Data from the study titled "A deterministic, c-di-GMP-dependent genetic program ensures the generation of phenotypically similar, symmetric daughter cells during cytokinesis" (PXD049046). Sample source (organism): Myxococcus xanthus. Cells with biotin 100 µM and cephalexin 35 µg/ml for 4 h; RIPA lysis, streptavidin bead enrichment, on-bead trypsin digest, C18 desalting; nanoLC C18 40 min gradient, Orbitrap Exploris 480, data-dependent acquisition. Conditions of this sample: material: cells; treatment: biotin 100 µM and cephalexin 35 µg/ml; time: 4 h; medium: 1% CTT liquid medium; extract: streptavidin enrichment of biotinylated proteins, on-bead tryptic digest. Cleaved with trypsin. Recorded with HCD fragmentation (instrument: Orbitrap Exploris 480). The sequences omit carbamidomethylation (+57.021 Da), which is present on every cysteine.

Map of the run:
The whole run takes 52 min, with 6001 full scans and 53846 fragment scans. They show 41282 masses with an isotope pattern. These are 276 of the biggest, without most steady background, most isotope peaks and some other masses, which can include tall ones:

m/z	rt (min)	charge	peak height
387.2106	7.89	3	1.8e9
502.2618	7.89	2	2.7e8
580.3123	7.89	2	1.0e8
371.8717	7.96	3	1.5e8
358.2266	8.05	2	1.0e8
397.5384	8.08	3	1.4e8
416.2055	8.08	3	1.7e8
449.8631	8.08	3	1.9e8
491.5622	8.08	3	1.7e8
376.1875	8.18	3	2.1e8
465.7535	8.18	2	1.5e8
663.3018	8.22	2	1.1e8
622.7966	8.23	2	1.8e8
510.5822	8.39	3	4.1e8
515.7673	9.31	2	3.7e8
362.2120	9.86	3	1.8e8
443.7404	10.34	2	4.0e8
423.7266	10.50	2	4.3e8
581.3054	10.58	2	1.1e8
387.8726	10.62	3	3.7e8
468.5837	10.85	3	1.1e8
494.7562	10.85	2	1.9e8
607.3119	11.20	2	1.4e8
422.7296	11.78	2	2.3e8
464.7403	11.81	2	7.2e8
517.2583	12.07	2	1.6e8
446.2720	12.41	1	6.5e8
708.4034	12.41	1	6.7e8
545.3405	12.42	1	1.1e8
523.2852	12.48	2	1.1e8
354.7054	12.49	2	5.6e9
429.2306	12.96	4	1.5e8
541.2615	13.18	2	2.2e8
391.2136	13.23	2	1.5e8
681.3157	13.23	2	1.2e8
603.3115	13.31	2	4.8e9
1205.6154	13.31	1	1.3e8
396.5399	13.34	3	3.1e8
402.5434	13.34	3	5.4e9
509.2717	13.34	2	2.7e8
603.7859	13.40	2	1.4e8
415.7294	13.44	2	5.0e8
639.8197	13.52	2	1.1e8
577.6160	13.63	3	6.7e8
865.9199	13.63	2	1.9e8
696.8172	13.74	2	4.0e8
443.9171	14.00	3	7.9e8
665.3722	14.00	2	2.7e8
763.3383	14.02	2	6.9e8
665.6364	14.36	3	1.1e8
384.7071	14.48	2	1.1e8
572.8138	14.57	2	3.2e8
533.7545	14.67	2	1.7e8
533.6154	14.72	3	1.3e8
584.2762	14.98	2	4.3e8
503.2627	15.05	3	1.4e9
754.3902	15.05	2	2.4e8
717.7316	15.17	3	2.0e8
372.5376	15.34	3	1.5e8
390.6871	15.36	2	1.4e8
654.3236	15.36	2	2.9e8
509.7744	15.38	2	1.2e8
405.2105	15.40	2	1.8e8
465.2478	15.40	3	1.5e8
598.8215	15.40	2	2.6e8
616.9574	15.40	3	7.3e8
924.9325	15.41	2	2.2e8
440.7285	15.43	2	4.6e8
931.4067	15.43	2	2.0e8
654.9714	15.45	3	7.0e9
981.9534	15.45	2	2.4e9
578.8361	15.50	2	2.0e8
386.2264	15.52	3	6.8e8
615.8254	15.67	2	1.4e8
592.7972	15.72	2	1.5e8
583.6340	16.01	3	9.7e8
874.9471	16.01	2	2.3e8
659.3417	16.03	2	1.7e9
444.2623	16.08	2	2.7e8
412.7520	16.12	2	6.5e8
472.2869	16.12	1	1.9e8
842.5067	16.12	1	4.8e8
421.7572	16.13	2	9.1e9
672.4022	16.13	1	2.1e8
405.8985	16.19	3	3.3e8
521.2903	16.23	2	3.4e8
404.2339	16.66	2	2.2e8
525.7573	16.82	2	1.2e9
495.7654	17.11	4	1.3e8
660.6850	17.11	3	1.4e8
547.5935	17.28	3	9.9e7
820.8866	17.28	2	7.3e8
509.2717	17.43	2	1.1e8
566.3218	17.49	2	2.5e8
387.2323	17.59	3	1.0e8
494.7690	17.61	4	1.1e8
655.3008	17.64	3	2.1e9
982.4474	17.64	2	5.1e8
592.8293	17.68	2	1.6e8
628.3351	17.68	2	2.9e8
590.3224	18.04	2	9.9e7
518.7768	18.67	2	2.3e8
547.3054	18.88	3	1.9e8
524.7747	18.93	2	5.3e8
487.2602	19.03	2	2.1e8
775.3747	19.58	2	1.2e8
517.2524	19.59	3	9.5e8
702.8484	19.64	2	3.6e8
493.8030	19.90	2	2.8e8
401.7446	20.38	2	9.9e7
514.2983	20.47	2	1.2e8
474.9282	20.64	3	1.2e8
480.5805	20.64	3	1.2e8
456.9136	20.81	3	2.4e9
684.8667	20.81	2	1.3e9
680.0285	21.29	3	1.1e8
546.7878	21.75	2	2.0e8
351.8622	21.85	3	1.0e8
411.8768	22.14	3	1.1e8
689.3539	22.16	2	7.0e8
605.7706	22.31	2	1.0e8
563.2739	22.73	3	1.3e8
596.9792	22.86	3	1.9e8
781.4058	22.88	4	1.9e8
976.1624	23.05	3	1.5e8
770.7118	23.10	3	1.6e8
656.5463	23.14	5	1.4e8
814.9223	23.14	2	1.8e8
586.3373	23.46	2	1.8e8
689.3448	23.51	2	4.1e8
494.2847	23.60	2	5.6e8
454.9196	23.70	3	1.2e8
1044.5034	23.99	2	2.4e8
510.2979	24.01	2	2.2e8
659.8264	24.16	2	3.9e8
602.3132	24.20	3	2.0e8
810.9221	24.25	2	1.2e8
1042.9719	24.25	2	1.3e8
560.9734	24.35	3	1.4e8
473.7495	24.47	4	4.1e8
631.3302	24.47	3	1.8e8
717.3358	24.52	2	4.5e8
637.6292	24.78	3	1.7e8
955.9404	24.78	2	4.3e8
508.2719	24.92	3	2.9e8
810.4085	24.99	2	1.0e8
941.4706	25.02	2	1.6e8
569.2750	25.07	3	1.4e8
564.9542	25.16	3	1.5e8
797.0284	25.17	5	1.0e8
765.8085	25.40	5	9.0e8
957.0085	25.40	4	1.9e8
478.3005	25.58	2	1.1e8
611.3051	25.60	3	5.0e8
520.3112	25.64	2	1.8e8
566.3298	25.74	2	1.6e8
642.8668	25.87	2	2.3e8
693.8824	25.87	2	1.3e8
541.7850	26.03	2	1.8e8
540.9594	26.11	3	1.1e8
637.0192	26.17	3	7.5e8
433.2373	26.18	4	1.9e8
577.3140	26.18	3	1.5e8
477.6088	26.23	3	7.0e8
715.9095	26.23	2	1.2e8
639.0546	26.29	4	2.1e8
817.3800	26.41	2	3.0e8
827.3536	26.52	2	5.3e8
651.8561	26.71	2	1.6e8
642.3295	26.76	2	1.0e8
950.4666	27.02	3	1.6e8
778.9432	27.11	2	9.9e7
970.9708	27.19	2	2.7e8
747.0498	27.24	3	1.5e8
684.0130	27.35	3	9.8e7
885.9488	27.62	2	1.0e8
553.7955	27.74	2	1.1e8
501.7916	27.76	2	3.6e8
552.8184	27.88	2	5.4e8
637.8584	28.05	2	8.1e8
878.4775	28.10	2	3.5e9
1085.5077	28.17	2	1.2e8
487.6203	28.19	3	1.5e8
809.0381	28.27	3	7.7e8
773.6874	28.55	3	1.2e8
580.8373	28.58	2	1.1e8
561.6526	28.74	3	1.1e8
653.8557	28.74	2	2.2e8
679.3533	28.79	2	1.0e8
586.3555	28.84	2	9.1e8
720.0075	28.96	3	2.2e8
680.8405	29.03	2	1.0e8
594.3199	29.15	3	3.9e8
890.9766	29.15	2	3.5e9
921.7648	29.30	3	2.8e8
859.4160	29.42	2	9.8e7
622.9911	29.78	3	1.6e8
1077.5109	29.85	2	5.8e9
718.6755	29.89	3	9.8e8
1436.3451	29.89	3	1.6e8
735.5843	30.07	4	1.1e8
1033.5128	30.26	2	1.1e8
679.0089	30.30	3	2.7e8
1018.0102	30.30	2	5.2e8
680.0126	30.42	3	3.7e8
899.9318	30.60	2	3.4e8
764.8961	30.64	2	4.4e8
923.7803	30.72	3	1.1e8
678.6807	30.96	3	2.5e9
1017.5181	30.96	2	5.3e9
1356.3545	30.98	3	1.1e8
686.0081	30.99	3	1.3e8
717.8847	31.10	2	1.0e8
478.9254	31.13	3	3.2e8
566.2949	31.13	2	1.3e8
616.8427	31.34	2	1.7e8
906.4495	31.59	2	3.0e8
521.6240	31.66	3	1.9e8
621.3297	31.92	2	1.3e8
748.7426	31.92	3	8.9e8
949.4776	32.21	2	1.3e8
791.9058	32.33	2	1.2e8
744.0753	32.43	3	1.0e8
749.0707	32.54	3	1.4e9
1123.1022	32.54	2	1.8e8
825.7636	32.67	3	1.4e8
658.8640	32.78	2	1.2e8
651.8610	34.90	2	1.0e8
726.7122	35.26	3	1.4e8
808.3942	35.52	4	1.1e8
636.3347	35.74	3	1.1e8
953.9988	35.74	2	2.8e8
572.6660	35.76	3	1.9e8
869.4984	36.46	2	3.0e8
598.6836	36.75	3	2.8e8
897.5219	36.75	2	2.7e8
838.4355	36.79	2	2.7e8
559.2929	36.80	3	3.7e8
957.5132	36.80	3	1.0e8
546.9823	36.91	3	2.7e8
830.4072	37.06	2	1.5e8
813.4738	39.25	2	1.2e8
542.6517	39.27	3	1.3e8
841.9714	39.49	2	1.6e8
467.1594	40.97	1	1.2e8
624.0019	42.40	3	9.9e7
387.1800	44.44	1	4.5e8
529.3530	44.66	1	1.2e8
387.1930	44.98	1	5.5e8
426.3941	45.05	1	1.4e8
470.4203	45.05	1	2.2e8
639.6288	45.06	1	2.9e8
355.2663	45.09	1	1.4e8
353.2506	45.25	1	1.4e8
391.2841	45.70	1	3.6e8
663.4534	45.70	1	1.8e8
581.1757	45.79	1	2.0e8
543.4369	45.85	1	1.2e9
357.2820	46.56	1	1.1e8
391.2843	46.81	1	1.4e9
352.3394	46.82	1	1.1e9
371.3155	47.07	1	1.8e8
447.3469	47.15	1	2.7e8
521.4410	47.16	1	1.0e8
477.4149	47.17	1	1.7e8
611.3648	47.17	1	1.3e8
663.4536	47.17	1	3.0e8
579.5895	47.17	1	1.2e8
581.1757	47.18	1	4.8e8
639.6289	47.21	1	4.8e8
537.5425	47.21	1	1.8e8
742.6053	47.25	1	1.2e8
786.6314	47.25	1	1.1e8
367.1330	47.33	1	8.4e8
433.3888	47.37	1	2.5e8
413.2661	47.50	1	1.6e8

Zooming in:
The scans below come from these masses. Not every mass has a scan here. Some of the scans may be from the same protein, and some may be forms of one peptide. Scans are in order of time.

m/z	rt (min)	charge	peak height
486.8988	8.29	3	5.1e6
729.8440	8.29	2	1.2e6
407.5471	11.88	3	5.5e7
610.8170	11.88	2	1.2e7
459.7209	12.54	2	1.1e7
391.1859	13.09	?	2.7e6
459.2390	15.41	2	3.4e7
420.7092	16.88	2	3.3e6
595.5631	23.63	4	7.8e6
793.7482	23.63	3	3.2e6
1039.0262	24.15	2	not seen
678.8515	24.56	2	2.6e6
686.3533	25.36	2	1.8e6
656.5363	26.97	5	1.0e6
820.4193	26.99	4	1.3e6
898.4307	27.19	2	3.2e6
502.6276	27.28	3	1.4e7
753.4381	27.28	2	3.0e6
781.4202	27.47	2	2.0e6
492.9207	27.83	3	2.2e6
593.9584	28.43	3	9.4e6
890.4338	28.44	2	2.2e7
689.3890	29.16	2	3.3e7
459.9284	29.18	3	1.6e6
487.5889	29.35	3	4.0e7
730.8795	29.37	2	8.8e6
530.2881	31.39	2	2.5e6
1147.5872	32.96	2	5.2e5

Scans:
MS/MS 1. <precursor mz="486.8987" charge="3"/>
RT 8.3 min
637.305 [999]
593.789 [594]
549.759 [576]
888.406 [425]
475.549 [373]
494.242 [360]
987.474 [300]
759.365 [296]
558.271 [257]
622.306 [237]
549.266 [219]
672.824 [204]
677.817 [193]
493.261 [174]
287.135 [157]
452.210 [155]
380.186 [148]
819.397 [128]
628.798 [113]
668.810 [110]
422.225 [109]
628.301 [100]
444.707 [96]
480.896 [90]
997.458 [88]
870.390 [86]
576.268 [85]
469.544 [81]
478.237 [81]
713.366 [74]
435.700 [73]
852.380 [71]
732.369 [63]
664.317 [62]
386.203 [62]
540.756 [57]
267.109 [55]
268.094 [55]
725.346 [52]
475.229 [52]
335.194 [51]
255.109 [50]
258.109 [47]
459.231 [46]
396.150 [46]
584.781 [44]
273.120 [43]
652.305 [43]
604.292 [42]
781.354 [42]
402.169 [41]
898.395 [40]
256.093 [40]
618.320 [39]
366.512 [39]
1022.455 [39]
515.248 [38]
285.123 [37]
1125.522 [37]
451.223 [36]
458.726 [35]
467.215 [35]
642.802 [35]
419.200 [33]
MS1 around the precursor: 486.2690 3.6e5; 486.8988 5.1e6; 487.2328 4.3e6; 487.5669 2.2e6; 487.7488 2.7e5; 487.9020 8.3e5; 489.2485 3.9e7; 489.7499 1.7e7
Peak labels:
- y3 +TSK, 335.194
- y4 +S, 422.225
- y5 +A, 493.261
- y6 +E, 622.306
- y7 +H, 759.365
- y7(2+), 380.186
- y8 +E, 888.406
- y8(2+), 444.707
- y9 +V, 987.474
- y9(2+), 494.242
- y10(2+) +Q, 558.271
- y11(2+) +A, 593.789
- y12(2+) +S, 637.305
- y13(2+) +A, 672.824
- b3 +NAS, 273.120
- b8(2+), 419.200
- y6-18, 604.292
- y8-18, 870.390
- y8-18(2+), 435.700
- y10-18(2+), 549.266
- y10-17(2+), 549.759
- y11-18(2+), 584.781
- y12-18(2+), 628.301
- y12-17(2+), 628.798
- y13-17(2+), 664.317
- b3-18, 255.109
- b3-17, 256.093
- p-18(3+), 480.896
- internal-EH, 267.109
- internal-SAQ, 287.135
- internal-SAQV, 386.203
- internal-EHE, 396.150
Peptide: NASAQVEHEASTSK [almost certain, 99%]

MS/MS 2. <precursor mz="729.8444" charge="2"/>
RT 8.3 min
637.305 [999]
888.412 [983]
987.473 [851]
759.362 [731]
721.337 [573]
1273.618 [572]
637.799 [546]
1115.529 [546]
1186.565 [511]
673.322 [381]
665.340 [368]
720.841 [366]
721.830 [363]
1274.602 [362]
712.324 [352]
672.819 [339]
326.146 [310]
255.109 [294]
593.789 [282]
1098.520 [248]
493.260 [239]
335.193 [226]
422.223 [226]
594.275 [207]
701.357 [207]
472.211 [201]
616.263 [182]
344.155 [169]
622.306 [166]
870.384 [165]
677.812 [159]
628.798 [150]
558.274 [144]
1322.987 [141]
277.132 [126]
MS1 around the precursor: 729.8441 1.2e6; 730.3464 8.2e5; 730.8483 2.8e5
The same neutral mass as scan 1, in a different charge state and at about the same time. The peaks in common include scan 1's y6, y7, y8, y9, y10(2+), y11(2+), y12(2+) and y13(2+).
Peak labels:
- y3 +TSK, 335.193
- y4 +S, 422.223
- y5 +A, 493.260
- y6 +E, 622.306
- y7 +H, 759.362
- y8 +E, 888.412
- y9 +V, 987.473
- y10 +Q, 1115.529
- y10(2+), 558.274
- y11 +A, 1186.565
- y11(2+), 593.789
- y12 +S, 1273.618
- y12(2+), 637.305
- y13(2+) +A, 672.819
- b4, 344.155
- b5 +Q, 472.211
- y8-18, 870.384
- y10-17, 1098.520
- y12-17(2+), 628.798
- b3-18, 255.109
- b4-18, 326.146
- p-18(2+), 720.841
- p-17(2+), 721.337
- y13(2+) isotope, 673.322
Peptide: NASAQVEHEASTSK [almost certain, 99%]

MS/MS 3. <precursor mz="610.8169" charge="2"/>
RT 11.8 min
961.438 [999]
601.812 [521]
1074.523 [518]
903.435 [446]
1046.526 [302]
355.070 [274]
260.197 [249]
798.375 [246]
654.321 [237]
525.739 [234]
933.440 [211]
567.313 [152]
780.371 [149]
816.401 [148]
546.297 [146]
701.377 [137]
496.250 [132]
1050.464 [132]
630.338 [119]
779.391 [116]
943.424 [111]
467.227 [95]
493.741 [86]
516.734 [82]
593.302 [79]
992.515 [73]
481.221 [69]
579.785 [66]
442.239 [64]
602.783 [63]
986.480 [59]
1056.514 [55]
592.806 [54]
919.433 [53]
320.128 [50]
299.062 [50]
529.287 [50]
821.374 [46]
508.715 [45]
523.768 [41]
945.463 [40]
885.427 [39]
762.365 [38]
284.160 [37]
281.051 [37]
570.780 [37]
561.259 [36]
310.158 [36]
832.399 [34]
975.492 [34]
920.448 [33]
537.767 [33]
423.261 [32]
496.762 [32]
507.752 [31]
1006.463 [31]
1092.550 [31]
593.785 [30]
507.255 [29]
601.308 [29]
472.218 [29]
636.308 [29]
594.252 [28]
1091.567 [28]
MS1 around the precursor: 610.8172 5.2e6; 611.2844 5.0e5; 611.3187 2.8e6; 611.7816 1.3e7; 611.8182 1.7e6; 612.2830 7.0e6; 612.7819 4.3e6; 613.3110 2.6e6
Peak labels:
- y2 +IK, 260.197
- y3 +Y, 423.261
- y5 +GS, 567.313
- y5(2+), 284.160
- y7 +PD, 779.391
- y9 +GR, 992.515
- y9(2+), 496.762
- y10(2+) +V, 546.297
- b4, 442.239
- b6 +PD, 654.321
- b8 +GS, 798.375
- b9 +Y, 961.438
- b9(2+), 481.221
- b10 +I, 1074.523
- b10(2+), 537.767
- y7-17, 762.365
- y9-17, 975.492
- b6-18, 636.308
- b8-18, 780.371
- b9-18, 943.424
- b9-18(2+), 472.218
- b10-18, 1056.514
- a9, 933.440
- a10, 1046.526
- p-18(2+), 601.812
Peptide: EVGRPDGSYIK [almost certain, 99%]

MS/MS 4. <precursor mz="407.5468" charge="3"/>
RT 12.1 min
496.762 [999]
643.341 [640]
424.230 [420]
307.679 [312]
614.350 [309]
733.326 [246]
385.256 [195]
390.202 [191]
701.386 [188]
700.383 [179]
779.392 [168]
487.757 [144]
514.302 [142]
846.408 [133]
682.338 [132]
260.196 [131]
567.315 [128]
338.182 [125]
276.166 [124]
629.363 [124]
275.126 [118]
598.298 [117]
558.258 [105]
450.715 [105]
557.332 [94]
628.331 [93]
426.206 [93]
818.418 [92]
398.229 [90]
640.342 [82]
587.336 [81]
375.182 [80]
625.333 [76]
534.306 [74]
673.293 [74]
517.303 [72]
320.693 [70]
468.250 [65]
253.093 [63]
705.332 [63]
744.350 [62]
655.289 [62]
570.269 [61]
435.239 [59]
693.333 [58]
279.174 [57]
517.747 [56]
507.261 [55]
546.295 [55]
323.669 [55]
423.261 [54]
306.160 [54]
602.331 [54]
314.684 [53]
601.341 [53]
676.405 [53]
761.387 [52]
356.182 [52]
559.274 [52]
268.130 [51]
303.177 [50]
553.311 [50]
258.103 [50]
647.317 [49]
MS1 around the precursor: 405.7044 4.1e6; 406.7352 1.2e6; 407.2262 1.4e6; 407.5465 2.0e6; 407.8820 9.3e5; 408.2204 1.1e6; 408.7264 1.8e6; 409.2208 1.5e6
Same neutral mass as scan 3, at another charge and at about the same time. Shared peaks include scan 3's y2, y3, y5, y7, y9(2+) and y10(2+).
Peak labels:
- y2 +IK, 260.196
- y3 +Y, 423.261
- y5 +GS, 567.315
- y6 +D, 682.338
- y7 +P, 779.392
- y7(2+), 390.202
- y8(2+) +R, 468.250
- y9(2+) +G, 496.762
- y10(2+) +V, 546.295
- y7-18, 761.387
- y9-18(2+), 487.757
- b3-18, 268.130
- b4-18, 424.230
- b7-18, 693.333
- internal-GRPD, 426.206
Peptide: EVGRPDGSYIK [almost certain, 99%]

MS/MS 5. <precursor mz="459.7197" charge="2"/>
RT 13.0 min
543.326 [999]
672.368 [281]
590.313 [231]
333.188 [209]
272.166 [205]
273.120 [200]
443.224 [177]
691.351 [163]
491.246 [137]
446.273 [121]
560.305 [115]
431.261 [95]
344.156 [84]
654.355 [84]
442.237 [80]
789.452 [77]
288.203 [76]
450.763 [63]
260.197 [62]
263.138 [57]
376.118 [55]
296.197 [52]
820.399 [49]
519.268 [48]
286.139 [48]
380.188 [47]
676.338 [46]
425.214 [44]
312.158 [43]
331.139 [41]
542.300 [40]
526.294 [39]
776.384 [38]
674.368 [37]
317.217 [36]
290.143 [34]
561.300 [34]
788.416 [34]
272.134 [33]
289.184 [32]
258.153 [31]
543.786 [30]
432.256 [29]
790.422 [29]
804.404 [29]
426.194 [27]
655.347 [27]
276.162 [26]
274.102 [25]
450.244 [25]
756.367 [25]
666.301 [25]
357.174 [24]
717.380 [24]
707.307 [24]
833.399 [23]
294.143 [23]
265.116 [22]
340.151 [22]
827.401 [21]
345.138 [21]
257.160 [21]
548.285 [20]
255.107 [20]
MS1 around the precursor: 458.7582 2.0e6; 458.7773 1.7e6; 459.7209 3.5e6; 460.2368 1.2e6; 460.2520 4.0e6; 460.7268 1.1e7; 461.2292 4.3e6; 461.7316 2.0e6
Peak labels:
- y3 +GTR, 333.188
- y4 +I, 446.273
- y5 +P, 543.326
- y5(2+), 272.166
- y6 +E, 672.368
- b3 +DME, 376.118
- y2-18, 258.153
- y5-17, 526.294
- y6-18, 654.355
- y6-17, 655.347
Peptide: DMEPIGTR [almost certain, 99%]

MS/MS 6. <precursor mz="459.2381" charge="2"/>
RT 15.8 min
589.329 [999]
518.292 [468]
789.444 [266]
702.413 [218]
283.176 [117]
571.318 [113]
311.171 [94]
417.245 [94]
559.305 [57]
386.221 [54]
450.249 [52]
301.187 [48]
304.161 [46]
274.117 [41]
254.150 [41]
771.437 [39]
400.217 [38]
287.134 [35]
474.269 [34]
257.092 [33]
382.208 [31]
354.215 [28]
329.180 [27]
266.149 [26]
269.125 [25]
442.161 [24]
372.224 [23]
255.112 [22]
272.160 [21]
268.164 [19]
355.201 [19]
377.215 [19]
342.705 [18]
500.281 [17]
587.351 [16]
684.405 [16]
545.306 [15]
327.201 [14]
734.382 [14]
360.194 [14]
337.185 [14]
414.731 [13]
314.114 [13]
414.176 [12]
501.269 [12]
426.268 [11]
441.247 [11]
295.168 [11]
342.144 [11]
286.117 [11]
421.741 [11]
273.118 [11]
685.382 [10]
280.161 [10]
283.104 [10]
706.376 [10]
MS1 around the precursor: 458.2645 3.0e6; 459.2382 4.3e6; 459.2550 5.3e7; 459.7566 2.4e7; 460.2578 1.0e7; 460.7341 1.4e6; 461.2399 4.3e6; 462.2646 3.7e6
Peak labels:
- y2 +ER, 304.161
- y3 +I, 417.245
- y4 +T, 518.292
- y5 +A, 589.329
- y5(2+), 295.168
- y2-17, 287.134
- y3-17, 400.217
- y4-18, 500.281
- y4-17, 501.269
- y5-18, 571.318
Peptide: AGEAATIER [highly likely, 95%]

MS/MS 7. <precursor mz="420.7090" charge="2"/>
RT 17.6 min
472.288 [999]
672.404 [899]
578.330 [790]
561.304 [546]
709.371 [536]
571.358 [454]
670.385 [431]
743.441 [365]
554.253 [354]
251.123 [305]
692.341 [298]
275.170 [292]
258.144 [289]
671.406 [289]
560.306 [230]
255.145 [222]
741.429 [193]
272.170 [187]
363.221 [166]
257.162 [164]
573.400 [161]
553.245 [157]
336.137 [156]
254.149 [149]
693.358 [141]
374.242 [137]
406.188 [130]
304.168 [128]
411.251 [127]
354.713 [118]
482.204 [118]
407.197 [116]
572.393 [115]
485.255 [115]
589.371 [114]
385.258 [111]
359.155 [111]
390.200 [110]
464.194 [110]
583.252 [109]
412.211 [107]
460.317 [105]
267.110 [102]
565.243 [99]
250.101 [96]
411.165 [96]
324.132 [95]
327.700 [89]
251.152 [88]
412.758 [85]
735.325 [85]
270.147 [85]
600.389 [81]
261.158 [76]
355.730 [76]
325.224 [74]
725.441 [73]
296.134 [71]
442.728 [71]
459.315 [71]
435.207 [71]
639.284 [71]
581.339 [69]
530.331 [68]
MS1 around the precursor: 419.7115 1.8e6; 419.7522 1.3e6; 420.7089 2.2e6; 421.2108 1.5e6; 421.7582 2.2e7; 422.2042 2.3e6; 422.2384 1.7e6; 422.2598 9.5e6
Peak labels:
- y2 +QK, 275.170
- y3 +V, 374.242
- y4(2+) +F, 261.158
- y5 +G, 578.330
- y6 +M, 709.371
- y2-18, 257.162
- y2-17, 258.144
- y5-17, 561.304
- y6-17, 692.341
- internal-GFV, 304.168
- internal-MGF, 336.137
- internal-MGFV, 435.207
Peptide: MMGFVQK [almost certain, 99%]

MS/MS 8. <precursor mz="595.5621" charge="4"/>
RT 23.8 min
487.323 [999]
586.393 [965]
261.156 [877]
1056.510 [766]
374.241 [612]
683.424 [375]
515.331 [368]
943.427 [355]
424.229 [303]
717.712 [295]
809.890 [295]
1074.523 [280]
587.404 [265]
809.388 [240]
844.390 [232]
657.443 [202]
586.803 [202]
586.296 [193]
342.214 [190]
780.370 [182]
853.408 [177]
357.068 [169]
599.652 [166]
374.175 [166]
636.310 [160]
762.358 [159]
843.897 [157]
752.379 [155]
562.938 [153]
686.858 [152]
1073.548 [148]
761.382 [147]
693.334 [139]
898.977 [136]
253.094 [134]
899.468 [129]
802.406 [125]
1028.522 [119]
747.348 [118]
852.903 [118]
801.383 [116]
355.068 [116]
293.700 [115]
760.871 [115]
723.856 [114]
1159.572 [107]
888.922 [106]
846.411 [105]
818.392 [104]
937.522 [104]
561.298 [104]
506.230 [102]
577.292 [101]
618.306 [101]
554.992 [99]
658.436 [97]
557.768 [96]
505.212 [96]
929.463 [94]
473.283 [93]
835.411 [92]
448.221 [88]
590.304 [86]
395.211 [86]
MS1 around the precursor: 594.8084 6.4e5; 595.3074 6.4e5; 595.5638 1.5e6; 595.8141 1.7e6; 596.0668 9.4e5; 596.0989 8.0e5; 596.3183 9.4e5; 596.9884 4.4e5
Peak labels:
- y2 +NK, 261.156
- y3 +I, 374.241
- y4 +L, 487.323
- y5 +V, 586.393
- y5(2+), 293.700
- y20(3+), 717.712
- b10, 1074.523
- b15(2+), 818.392
- b4-18, 424.229
- b6-18, 636.310
- b7-18, 693.334
- b8-18, 780.370
- b9-18, 943.427
- b10-18, 1056.510
- b13-18(2+), 723.856
- b15-18(2+), 809.388
- b16-18(2+), 852.903
- b17-17(2+), 888.922
- internal-KFDG, 448.221
- b15-18(2+) isotope, 809.890
- b16-18(2+) isotope, 853.408
Peptide: EVGRPDGSYIKFDGNSAVLINK [highly likely, 90%]

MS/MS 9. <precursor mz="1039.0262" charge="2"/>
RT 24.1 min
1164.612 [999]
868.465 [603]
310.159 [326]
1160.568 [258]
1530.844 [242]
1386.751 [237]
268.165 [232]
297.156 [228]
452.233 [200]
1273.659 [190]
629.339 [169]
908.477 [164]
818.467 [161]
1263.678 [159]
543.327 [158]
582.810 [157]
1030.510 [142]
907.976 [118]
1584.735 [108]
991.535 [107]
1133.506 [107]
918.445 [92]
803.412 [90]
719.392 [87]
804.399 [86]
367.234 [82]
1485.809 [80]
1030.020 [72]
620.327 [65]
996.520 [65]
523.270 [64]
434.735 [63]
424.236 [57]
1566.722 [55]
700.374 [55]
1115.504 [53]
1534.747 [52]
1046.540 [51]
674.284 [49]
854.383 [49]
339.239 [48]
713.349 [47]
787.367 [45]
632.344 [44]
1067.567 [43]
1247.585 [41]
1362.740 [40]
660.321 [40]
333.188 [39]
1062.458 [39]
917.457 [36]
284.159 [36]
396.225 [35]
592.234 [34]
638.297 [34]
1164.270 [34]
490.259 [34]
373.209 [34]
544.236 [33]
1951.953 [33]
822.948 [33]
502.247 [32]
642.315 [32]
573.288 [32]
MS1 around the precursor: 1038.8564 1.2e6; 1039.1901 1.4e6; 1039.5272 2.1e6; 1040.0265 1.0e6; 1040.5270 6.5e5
Compared with scan 5, this peptide measures about 1158.61 Da heavier. Recurring here: scan 5's y3 and y5. Shifted by that mass: that scan's b3 to 1534.747 (b14 here).
Peak labels:
- y3 +GTR, 333.188
- y5 +PI, 543.327
- y7 +ME, 803.412
- y8 +D, 918.445
- y9 +K, 1046.540
- y10 +N, 1160.568
- y11 +I, 1273.659
- y12 +L, 1386.751
- y13 +V, 1485.809
- y17(2+), 907.976
- b6, 592.234
- b8 +VL, 804.399
- b9 +I, 917.457
- b14, 1534.747
- b7-17, 674.284
- b8-17, 787.367
- p-18(2+), 1030.020
- p-17(2+), 1030.510
- internal-PIG, 268.165
- y17(2+) isotope, 908.477
Peptide: FDGNSAVLINKDMEPIGTR [almost certain, 99%]

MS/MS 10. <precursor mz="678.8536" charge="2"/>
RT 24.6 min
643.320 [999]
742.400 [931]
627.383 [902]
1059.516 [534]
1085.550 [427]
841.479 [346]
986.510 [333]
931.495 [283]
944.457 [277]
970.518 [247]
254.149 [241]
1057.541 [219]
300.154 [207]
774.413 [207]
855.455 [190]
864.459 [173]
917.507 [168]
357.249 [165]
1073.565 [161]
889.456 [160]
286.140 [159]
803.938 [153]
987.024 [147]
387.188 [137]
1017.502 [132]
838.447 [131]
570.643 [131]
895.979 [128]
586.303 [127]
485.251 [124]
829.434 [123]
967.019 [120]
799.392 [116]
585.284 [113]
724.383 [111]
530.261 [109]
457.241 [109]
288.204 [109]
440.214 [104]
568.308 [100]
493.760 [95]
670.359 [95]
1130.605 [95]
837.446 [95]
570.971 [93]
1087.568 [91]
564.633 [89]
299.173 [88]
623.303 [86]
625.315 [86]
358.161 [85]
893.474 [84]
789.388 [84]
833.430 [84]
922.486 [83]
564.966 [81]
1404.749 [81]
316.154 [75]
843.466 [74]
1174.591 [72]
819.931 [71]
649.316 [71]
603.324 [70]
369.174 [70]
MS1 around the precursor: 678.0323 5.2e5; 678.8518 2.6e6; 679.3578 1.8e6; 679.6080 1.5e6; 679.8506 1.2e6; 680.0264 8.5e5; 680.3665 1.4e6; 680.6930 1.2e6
Peak labels:
- y2 +LR, 288.204
- y5 +PEI, 627.383
- y7 +VD, 841.479
- y8 +E, 970.518
- y9 +D, 1085.550
- b4, 387.188
- b3-18, 254.149
- b4-18, 369.174
- internal-LDE, 358.161
Peptide: ASLDEVDPEILR [almost certain, 99%]

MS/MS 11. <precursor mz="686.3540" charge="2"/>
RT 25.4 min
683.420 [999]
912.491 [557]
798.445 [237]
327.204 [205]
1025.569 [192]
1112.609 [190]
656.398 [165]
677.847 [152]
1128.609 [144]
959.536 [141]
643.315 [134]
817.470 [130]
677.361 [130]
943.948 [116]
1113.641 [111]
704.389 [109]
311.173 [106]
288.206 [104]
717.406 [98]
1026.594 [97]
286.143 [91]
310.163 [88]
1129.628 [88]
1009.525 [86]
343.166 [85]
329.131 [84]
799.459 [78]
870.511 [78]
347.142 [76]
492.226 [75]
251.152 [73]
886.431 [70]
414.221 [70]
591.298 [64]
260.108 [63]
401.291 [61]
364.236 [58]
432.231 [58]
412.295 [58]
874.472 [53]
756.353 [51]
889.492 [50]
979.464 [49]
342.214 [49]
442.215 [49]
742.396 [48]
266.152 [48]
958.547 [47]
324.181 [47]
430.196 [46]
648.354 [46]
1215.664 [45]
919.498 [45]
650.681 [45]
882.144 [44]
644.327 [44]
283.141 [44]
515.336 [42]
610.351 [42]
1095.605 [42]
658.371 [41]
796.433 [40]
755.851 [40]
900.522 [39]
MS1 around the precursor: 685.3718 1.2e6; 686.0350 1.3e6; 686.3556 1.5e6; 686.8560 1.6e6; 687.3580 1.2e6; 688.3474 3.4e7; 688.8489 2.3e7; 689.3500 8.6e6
Peak labels:
- y2 +IR, 288.206
- y3 +L, 401.291
- y4 +N, 515.336
- y6 +PA, 683.420
- y6(2+), 342.214
- y7 +D, 798.445
- y8 +N, 912.491
- y9 +L, 1025.569
- y10 +S, 1112.609
- b3 +AGM, 260.108
- b4 +S, 347.142
- b4-18, 329.131
- b5-18, 442.215
- p-18(2+), 677.361
- p-17(2+), 677.847
- internal-PAN, 283.141
- internal-SLND, 430.196
Peptide: AGMSLNDPANLIR [almost certain, 99%]

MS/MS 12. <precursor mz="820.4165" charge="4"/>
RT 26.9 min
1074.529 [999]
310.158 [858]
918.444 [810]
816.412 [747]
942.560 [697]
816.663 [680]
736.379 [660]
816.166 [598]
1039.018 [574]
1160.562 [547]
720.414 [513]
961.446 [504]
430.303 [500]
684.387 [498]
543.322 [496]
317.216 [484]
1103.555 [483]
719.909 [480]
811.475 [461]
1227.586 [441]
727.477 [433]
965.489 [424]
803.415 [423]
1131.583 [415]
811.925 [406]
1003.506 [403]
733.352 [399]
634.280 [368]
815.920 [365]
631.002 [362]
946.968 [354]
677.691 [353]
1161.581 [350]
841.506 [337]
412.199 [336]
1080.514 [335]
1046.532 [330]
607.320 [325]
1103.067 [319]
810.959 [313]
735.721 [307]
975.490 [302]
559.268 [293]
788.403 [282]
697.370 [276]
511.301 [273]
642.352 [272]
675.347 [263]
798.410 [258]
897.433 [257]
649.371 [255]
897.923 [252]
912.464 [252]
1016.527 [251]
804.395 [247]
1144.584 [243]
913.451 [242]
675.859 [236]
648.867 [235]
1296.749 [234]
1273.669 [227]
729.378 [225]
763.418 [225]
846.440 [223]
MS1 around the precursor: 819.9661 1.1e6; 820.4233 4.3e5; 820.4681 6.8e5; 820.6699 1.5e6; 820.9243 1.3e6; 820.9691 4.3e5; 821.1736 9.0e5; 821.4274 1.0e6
Compared with scan 8, the neutral mass is about 899.42 Da heavier. Recurring here: scan 8's b10. Shifted by that mass: scan 8's y2 to 1160.562 (y10 here), y3 to 1273.669 (y11 here).
Peak labels:
- y5, 543.322
- y7 +ME, 803.415
- y8 +D, 918.444
- y9 +K, 1046.532
- y10 +N, 1160.562
- y11 +I, 1273.669
- y18(2+), 965.489
- y19(2+) +F, 1039.018
- y20(2+) +K, 1103.067
- y20(3+), 735.721
- b9, 961.446
- b10 +I, 1074.529
- b12(2+) +KF, 675.347
- b17(2+), 897.433
- b18(2+) +V, 946.968
- b19(2+) +L, 1003.506
- p-18(4+), 815.920
- p-17(4+), 816.166
- p-17(4+) isotope, 816.412
- p-17(4+) 2nd isotope, 816.663
Peptide: EVGRPDGSYIKFDGNSAVLINKDMEPIGTR [highly likely, 90%]

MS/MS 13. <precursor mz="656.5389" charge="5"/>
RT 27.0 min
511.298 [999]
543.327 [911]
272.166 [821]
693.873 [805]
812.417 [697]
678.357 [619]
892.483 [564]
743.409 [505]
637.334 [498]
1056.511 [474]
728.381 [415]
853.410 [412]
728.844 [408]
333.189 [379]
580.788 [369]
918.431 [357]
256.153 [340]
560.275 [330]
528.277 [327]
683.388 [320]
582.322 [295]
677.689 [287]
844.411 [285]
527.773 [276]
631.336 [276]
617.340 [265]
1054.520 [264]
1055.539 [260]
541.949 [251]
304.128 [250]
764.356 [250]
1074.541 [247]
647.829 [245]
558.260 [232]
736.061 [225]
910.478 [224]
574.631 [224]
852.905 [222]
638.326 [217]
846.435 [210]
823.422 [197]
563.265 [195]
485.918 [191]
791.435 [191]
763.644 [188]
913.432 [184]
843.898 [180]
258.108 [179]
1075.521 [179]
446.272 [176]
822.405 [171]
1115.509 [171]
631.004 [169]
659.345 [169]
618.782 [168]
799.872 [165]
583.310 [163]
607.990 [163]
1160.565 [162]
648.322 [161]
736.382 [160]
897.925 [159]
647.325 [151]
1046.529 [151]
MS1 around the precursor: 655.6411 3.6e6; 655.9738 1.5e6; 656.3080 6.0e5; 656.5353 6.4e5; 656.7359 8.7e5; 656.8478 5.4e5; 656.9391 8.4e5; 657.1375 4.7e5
The same neutral mass as scan 12, in a different charge state and at about the same time. The peaks in common include that scan's y5, y8, y9 and y10.
Peak labels:
- y3 +GTR, 333.189
- y4 +I, 446.272
- y5 +P, 543.327
- y5(2+), 272.166
- y8 +DME, 918.431
- y9 +K, 1046.529
- y10 +N, 1160.565
- y10(2+), 580.788
- y11(2+) +I, 637.334
- y12(2+) +L, 693.873
- y13(2+) +V, 743.409
- b10-18, 1056.511
- b16-18(2+), 852.905
- b16-18(2+) isotope, 853.410
Peptide: EVGRPDGSYIKFDGNSAVLINKDMEPIGTR [highly likely, 90%]

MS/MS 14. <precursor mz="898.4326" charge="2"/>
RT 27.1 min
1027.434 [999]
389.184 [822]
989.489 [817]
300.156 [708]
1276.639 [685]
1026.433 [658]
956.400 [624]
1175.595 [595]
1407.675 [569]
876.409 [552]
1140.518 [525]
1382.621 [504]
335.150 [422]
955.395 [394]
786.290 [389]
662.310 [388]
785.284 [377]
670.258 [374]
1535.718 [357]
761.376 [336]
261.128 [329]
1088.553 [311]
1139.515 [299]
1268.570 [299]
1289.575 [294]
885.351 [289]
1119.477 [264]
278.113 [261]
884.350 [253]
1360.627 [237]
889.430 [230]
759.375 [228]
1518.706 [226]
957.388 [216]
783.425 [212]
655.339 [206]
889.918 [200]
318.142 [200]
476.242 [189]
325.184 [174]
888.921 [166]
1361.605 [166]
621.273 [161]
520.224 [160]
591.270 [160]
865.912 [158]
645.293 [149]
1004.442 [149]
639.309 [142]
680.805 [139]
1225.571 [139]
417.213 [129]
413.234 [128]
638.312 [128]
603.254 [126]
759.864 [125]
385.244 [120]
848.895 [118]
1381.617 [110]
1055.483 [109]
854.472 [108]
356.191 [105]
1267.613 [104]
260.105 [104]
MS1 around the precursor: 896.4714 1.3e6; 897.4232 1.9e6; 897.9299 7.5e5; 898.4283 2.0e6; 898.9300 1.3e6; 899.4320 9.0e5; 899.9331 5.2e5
Peak labels:
- y5, 476.242
- y6 +D, 591.270
- y7 +A, 662.310
- y8 +V, 761.376
- y9 +D, 876.409
- y10 +L, 989.489
- y11 +V, 1088.553
- y12 +S, 1175.595
- y13 +T, 1276.639
- y14 +M, 1407.675
- y15 +Q, 1535.718
- b2 +M(ox)I, 261.128
- b3 +Q, 389.184
- b4 +M, 520.224
- b5 +T, 621.273
- y7-17, 645.293
- y15-17, 1518.706
- y15-18(2+), 759.375
- y15-17(2+), 759.864
- b3-64, 325.184
- b5-18, 603.254
- p-18(2+), 889.430
- p-17(2+), 889.918
- internal-QM, 260.105
Peptide: M(ox)IQMTSVLDVADNSGAK [almost certain, 99%]
Likely also present: ALDINQLAAVDGYDCR/2 at m/z 897.43, with b3 300.156, y2 335.150, b6 655.339, y5 670.258, y6 785.284, y7 884.350, y8 955.395, y9 1026.433, y10 1139.515, y12 1381.617

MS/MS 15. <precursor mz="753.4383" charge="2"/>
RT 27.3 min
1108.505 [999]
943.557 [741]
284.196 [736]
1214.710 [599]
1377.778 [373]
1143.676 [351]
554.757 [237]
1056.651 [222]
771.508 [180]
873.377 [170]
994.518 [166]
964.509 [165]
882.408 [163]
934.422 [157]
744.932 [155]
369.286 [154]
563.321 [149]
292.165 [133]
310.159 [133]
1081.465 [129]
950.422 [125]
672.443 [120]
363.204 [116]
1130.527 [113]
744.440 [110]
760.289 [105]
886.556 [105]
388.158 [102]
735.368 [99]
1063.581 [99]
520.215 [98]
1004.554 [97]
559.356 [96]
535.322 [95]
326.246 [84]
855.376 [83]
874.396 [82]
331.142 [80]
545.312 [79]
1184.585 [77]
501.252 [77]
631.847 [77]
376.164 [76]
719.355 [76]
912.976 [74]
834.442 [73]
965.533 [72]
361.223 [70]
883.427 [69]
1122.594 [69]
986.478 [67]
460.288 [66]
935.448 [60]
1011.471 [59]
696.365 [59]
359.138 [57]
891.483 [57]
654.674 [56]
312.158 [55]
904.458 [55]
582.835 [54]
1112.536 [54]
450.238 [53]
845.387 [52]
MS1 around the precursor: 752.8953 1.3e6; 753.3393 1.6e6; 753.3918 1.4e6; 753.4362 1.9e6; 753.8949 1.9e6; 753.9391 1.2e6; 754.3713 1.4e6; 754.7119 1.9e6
Peak labels:
- y3 +SVR, 361.223
- y4 +V, 460.288
- y5 +V, 559.356
- y6 +I, 672.443
- y7 +V, 771.508
- y9 +GD, 943.557
- y10 +I, 1056.651
- y11 +S, 1143.676
- y12 +A, 1214.710
- y13 +Y, 1377.778
- b2 +KY, 292.165
- b3 +A, 363.204
- b4 +S, 450.238
- b5 +I, 563.321
- b7 +GD, 735.368
- b8 +V, 834.442
- b5-18, 545.312
- a5, 535.322
- p-18(2+), 744.440
- p-17(2+), 744.932
Peptide: KYASIGDVIVVSVR [almost certain, 99%]

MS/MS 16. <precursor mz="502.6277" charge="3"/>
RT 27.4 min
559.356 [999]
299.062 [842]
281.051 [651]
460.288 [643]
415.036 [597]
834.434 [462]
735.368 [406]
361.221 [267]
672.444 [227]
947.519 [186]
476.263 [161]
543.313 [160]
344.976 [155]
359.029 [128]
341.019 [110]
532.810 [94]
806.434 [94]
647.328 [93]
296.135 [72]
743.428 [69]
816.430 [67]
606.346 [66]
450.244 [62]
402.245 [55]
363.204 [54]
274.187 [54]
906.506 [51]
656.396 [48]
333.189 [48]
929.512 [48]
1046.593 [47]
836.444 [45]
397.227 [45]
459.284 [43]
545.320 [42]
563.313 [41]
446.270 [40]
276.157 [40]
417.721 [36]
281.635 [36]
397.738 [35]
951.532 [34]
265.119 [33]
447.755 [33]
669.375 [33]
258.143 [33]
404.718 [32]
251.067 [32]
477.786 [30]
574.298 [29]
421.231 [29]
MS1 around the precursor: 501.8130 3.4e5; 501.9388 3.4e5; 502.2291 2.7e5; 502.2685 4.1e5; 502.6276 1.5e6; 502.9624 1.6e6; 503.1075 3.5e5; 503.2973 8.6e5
The same neutral mass as scan 15, at another charge and at about the same time. Recurring here: scan 15's b3, b5, b7, b8, y3, y4, y5 and y6.
Peak labels:
- y2 +VR, 274.187
- y3 +S, 361.221
- y4 +V, 460.288
- y5 +V, 559.356
- y6 +I, 672.444
- b3 +KYA, 363.204
- b5 +SI, 563.313
- b7 +GD, 735.368
- b8 +V, 834.434
- b8(2+), 417.721
- b9 +I, 947.519
- b10 +V, 1046.593
- b8-18, 816.430
- b9-18, 929.512
- internal-SIG, 258.143
Peptide: KYASIGDVIVVSVR [almost certain, 99%]

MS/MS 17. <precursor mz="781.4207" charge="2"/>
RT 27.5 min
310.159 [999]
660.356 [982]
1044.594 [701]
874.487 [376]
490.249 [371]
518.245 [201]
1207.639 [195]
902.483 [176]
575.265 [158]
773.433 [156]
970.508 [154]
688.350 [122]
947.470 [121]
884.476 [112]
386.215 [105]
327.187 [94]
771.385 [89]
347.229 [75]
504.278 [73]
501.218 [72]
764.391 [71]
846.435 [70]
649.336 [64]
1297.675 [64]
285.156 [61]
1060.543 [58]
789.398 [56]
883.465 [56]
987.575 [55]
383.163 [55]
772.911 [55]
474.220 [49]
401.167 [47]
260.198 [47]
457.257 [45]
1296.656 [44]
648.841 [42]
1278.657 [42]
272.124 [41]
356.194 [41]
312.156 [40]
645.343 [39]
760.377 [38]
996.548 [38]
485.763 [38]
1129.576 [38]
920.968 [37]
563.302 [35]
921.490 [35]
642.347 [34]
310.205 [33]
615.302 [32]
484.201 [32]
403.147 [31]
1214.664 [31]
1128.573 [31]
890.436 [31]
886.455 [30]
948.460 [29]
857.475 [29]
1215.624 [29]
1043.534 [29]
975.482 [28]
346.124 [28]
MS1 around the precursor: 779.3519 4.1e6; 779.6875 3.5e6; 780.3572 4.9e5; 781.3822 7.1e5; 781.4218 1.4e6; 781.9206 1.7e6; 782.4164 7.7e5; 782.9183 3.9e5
Peak labels:
- y2 +LK, 260.198
- y3 +S, 347.229
- y5 +SE, 563.302
- y6 +P, 660.356
- y7 +I, 773.433
- y8 +T, 874.487
- y9 +I, 987.575
- y10 +G, 1044.594
- b2 +K(bio)Y, 518.245
- b3 +G, 575.265
- b4 +I, 688.350
- b5 +T, 789.398
- b6 +I, 902.483
- b9 +PSE, 1215.624
- y6-18, 642.347
- y8-17, 857.475
- b2-17, 501.218
- b5-18, 771.385
- b6-18, 884.476
- a1, 327.187
- a2, 490.249
- p-17(2+), 772.911
- internal-PSES, 401.167
Peptide: K(bio)YGITIPSESLK [highly likely, 90%]

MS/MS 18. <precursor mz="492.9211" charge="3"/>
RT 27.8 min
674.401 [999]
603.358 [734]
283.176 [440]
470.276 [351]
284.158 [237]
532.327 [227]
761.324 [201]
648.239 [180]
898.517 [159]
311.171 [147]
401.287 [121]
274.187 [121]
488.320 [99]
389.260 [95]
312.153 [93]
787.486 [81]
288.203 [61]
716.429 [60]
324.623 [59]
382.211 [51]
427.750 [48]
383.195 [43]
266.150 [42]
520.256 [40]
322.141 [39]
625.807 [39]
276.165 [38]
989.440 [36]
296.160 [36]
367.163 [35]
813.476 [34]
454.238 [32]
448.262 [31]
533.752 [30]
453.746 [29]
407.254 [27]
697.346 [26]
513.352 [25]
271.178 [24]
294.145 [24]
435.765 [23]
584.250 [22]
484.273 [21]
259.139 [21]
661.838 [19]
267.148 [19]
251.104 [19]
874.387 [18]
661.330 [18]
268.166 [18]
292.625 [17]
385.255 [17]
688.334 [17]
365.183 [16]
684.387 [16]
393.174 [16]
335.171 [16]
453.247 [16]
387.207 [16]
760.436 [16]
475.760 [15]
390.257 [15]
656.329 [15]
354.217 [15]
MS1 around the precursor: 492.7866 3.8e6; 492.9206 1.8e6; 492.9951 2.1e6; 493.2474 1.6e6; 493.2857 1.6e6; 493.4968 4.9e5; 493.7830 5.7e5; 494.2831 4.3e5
Peak labels:
- y2 +TR, 276.165
- y4 +VL, 488.320
- y6 +LD, 716.429
- b5, 648.239
- b5(2+), 324.623
- b6 +L, 761.324
- b8 +LD, 989.440
- y2-17, 259.139
Peptide: M(ox)NRDDLLDVLTR [highly likely, 90%]

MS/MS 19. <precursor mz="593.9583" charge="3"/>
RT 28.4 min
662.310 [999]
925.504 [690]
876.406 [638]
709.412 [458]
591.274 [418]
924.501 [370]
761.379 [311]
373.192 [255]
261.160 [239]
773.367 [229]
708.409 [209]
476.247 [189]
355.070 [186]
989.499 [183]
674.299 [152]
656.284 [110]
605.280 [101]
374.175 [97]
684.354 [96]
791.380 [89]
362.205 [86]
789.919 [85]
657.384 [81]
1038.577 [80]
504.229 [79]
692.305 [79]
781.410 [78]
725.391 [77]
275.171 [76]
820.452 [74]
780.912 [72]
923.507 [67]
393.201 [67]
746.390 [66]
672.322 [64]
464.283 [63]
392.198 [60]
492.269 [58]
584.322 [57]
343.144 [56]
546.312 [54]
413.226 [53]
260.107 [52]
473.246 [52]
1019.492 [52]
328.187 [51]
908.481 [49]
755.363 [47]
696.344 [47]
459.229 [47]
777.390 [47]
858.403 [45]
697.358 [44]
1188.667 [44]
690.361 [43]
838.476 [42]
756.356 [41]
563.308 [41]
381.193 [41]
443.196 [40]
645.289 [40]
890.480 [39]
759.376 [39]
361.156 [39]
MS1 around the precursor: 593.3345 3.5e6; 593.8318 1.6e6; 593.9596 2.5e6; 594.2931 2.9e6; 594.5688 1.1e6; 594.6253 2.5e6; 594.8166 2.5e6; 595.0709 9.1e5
Relative to scan 14, this peptide measures about 16.00 Da lighter. Recurring here: that scan's y5, y6, y7, y8, y9 and y10. Moved by the same mass: that scan's b3 to 373.192, b4 to 504.229, b5 to 605.280.
Peak labels:
- y3 +GAK, 275.171
- y4 +S, 362.205
- y5 +N, 476.247
- y6 +D, 591.274
- y7 +A, 662.310
- y8 +V, 761.379
- y8(2+), 381.193
- y9 +D, 876.406
- y10 +L, 989.499
- b3 +MIQ, 373.192
- b4 +M, 504.229
- b5 +T, 605.280
- b6 +S, 692.305
- b7 +V, 791.380
- b9 +LD, 1019.492
- y7-17, 645.289
- y9-18, 858.403
- b6-18, 674.299
- b7-18, 773.367
- internal-QM, 260.107
- internal-VLD, 328.187
- internal-QMT-18, 343.144
- internal-QMT, 361.156
Peptide: MIQMTSVLDVADNSGAK [almost certain, 99%]

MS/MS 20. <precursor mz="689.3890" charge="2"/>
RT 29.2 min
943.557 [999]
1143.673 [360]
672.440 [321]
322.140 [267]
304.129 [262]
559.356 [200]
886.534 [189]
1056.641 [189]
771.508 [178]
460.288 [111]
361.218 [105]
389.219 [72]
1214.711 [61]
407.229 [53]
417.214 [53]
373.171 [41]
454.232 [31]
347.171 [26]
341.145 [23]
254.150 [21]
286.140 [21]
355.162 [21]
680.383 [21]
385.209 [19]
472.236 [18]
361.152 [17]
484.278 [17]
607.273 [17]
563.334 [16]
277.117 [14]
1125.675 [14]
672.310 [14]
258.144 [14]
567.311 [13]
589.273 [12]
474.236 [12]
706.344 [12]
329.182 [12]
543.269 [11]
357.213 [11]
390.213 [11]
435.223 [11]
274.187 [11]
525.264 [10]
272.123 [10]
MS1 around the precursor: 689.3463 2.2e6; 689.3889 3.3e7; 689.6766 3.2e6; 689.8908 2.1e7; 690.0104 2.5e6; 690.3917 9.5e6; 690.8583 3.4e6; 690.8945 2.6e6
Against scan 16, the neutral mass is about 128.10 Da lighter. Shared peaks include scan 16's y2, y3, y4, y5 and y6. Moved by the same mass: scan 16's b5 to 435.223 (b4 here), b7 to 607.273 (b6 here), b8 to 706.344 (b7 here).
Peak labels:
- y2 +VR, 274.187
- y3 +S, 361.218
- y4 +V, 460.288
- y5 +V, 559.356
- y6 +I, 672.440
- y7 +V, 771.508
- y8 +D, 886.534
- y9 +G, 943.557
- y10 +I, 1056.641
- y11 +S, 1143.673
- y12 +A, 1214.711
- b3 +YAS, 322.140
- b4 +I, 435.223
- b6 +GD, 607.273
- b7 +V, 706.344
- y11-18(2+), 563.334
- b3-18, 304.129
- b4-18, 417.214
- b5-18, 474.236
- a4, 407.229
- p-18(2+), 680.383
- internal-SIG, 258.144
- internal-GDV, 272.123
- internal-IGD, 286.140
- internal-ASIG, 329.182
- internal-SIGD, 373.171
- internal-IGDV, 385.209
Peptide: YASIGDVIVVSVR [almost certain, 99%]

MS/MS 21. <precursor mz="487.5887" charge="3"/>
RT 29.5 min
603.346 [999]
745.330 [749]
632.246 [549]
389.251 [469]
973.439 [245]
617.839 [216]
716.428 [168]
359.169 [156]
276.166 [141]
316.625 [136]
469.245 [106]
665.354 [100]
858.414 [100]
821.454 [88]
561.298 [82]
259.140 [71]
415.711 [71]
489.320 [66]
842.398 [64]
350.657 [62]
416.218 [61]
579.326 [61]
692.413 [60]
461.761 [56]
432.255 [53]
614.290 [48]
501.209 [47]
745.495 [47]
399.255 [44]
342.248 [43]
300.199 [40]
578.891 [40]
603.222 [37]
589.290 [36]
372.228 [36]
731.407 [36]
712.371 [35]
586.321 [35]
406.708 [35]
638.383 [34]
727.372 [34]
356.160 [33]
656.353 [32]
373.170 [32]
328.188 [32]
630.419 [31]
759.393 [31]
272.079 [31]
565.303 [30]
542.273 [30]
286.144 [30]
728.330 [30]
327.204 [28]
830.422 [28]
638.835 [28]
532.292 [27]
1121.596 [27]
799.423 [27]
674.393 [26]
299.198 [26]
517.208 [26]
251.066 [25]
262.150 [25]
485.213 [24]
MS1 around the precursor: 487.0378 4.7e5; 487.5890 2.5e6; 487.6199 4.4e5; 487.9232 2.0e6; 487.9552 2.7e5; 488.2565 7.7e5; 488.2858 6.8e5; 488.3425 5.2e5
Relative to scan 18, this peptide measures about 16.00 Da lighter. Recurring here: that scan's y2 and y6. Shifted by that mass, divided by the ion's charge: scan 18's b5 to 632.246, b5(2+) to 316.625, b6 to 745.330, b8 to 973.439.
Peak labels:
- y2 +TR, 276.166
- y3 +L, 389.251
- y5 +DV, 603.346
- y6 +L, 716.428
- y11(2+), 665.354
- b5, 632.246
- b5(2+), 316.625
- b6 +L, 745.330
- b6(2+), 373.170
- b7 +L, 858.414
- b8 +D, 973.439
- y2-17, 259.140
- y3-17, 372.228
- y5-17, 586.321
- y11-18(2+), 656.353
- a7, 830.422
- internal-LDV, 328.188
- internal-NRDD, 501.209
Peptide: MNRDDLLDVLTR [almost certain, 99%]

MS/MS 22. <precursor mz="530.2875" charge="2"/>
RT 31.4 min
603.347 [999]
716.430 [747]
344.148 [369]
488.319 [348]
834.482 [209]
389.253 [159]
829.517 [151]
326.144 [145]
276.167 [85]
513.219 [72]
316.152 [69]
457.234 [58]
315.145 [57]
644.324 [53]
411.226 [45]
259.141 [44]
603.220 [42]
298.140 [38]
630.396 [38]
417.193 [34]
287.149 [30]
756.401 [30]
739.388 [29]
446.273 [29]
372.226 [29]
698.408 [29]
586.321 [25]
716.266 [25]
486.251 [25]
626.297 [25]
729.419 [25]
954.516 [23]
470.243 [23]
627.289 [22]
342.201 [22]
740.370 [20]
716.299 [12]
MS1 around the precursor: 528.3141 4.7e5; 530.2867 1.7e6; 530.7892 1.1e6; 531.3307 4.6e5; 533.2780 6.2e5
Relative to scan 21, the neutral mass is about 401.18 Da lighter. The peaks in common include scan 21's y2, y3, y5 and y6. Moved by the same mass: scan 21's b6 to 344.148 (b3 here), b7 to 457.234 (b4 here).
Peak labels:
- y2 +TR, 276.167
- y3 +L, 389.253
- y4 +V, 488.319
- y5 +D, 603.347
- y6 +L, 716.430
- y7 +L, 829.517
- b3 +DDL, 344.148
- b4 +L, 457.234
- y2-17, 259.141
- y3-17, 372.226
- y5-17, 586.321
- a3, 316.152
- internal-DLL, 342.201
Peptide: DDLLDVLTR [almost certain, 99%]

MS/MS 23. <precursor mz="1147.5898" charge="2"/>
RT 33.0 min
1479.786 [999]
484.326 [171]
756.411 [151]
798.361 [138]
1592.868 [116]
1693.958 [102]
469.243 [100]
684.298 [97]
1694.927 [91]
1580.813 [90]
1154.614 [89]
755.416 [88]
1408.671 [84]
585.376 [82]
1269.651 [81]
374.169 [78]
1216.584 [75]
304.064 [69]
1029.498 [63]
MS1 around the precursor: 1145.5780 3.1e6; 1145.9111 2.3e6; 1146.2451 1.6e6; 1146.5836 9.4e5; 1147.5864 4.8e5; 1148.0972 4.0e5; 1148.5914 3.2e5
Peak labels:
- y4, 484.326
- y5 +T, 585.376
- y10, 1154.614
- y11 +D, 1269.651
- y13 +PL, 1479.786
- y14 +L, 1592.868
- b7-18, 684.298
- b8-17, 798.361
Peptide: VDASNNTLPLDTSYFATPVLR [highly likely, 90%]

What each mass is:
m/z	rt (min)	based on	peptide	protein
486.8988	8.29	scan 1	NASAQVEHEASTSK	Fe-S cluster assembly protein SufB (A0AAE6FWF2)
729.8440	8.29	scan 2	NASAQVEHEASTSK	Fe-S cluster assembly protein SufB (A0AAE6FWF2)
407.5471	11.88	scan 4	EVGRPDGSYIK	rplN
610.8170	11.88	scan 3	EVGRPDGSYIK	rplN
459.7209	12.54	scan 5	DMEPIGTR	rplN
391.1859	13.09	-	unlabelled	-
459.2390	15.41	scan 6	AGEAATIER	glyS
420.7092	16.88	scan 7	MMGFVQK	Acyl carrier protein (A0A4Y6AJL4)
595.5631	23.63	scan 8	EVGRPDGSYIKFDGNSAVLINK	rplN
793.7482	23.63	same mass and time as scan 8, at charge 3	EVGRPDGSYIKFDGNSAVLINK	rplN
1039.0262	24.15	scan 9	FDGNSAVLINKDMEPIGTR	rplN
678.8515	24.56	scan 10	ASLDEVDPEILR	Fe-S cluster assembly protein SufB (A0AAE6FWF2)
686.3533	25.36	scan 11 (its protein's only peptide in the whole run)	AGMSLNDPANLIR	Lipoprotein (Q1D2W8) (rests on one peptide)
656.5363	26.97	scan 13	EVGRPDGSYIKFDGNSAVLINKDMEPIGTR	rplN
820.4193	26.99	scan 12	EVGRPDGSYIKFDGNSAVLINKDMEPIGTR	rplN
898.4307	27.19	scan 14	M(ox)IQMTSVLDVADNSGAK	rplN
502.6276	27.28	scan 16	KYASIGDVIVVSVR	rplN
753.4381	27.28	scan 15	KYASIGDVIVVSVR	rplN
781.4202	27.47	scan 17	K(bio)YGITIPSESLK	Acyl carrier protein (A0A4Y6AJL4)
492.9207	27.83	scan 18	M(ox)NRDDLLDVLTR	Acyl carrier protein (A0A4Y6AJL4)
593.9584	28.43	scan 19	MIQMTSVLDVADNSGAK	rplN
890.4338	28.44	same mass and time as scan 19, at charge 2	MIQMTSVLDVADNSGAK	rplN
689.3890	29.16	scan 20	YASIGDVIVVSVR	rplN
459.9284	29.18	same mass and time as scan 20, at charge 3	YASIGDVIVVSVR	rplN
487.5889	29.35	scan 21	MNRDDLLDVLTR	Acyl carrier protein (A0A4Y6AJL4)
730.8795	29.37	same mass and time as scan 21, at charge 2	MNRDDLLDVLTR	Acyl carrier protein (A0A4Y6AJL4)
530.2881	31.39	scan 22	DDLLDVLTR	Acyl carrier protein (A0A4Y6AJL4)
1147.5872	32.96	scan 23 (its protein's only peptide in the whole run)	VDASNNTLPLDTSYFATPVLR	AMIN domain-containing protein (A0AAE6KS62) (rests on one peptide)

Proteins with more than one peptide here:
- Scans 1, 2 and 10: 2 peptides of Fe-S cluster assembly protein SufB (BHS09_05930, A0AAE6FWF2). These scans cover residues 94-105 and 409-422 of its 478 residues.
- Scans 3, 4, 5, 8, 9, 12, 13, 14, 15, 16, 19 and 20: 8 peptides of Large ribosomal subunit protein uL14 (rplN, Q1D765). These scans cover residues 1-17, 31-44 and 68-97 of its 122 residues.
- Scans 7, 17, 18, 21 and 22: 4 peptides of Acyl carrier protein (BHS09_21170, A0A4Y6AJL4). These scans cover residues 1-12 and 46-64 of its 86 residues.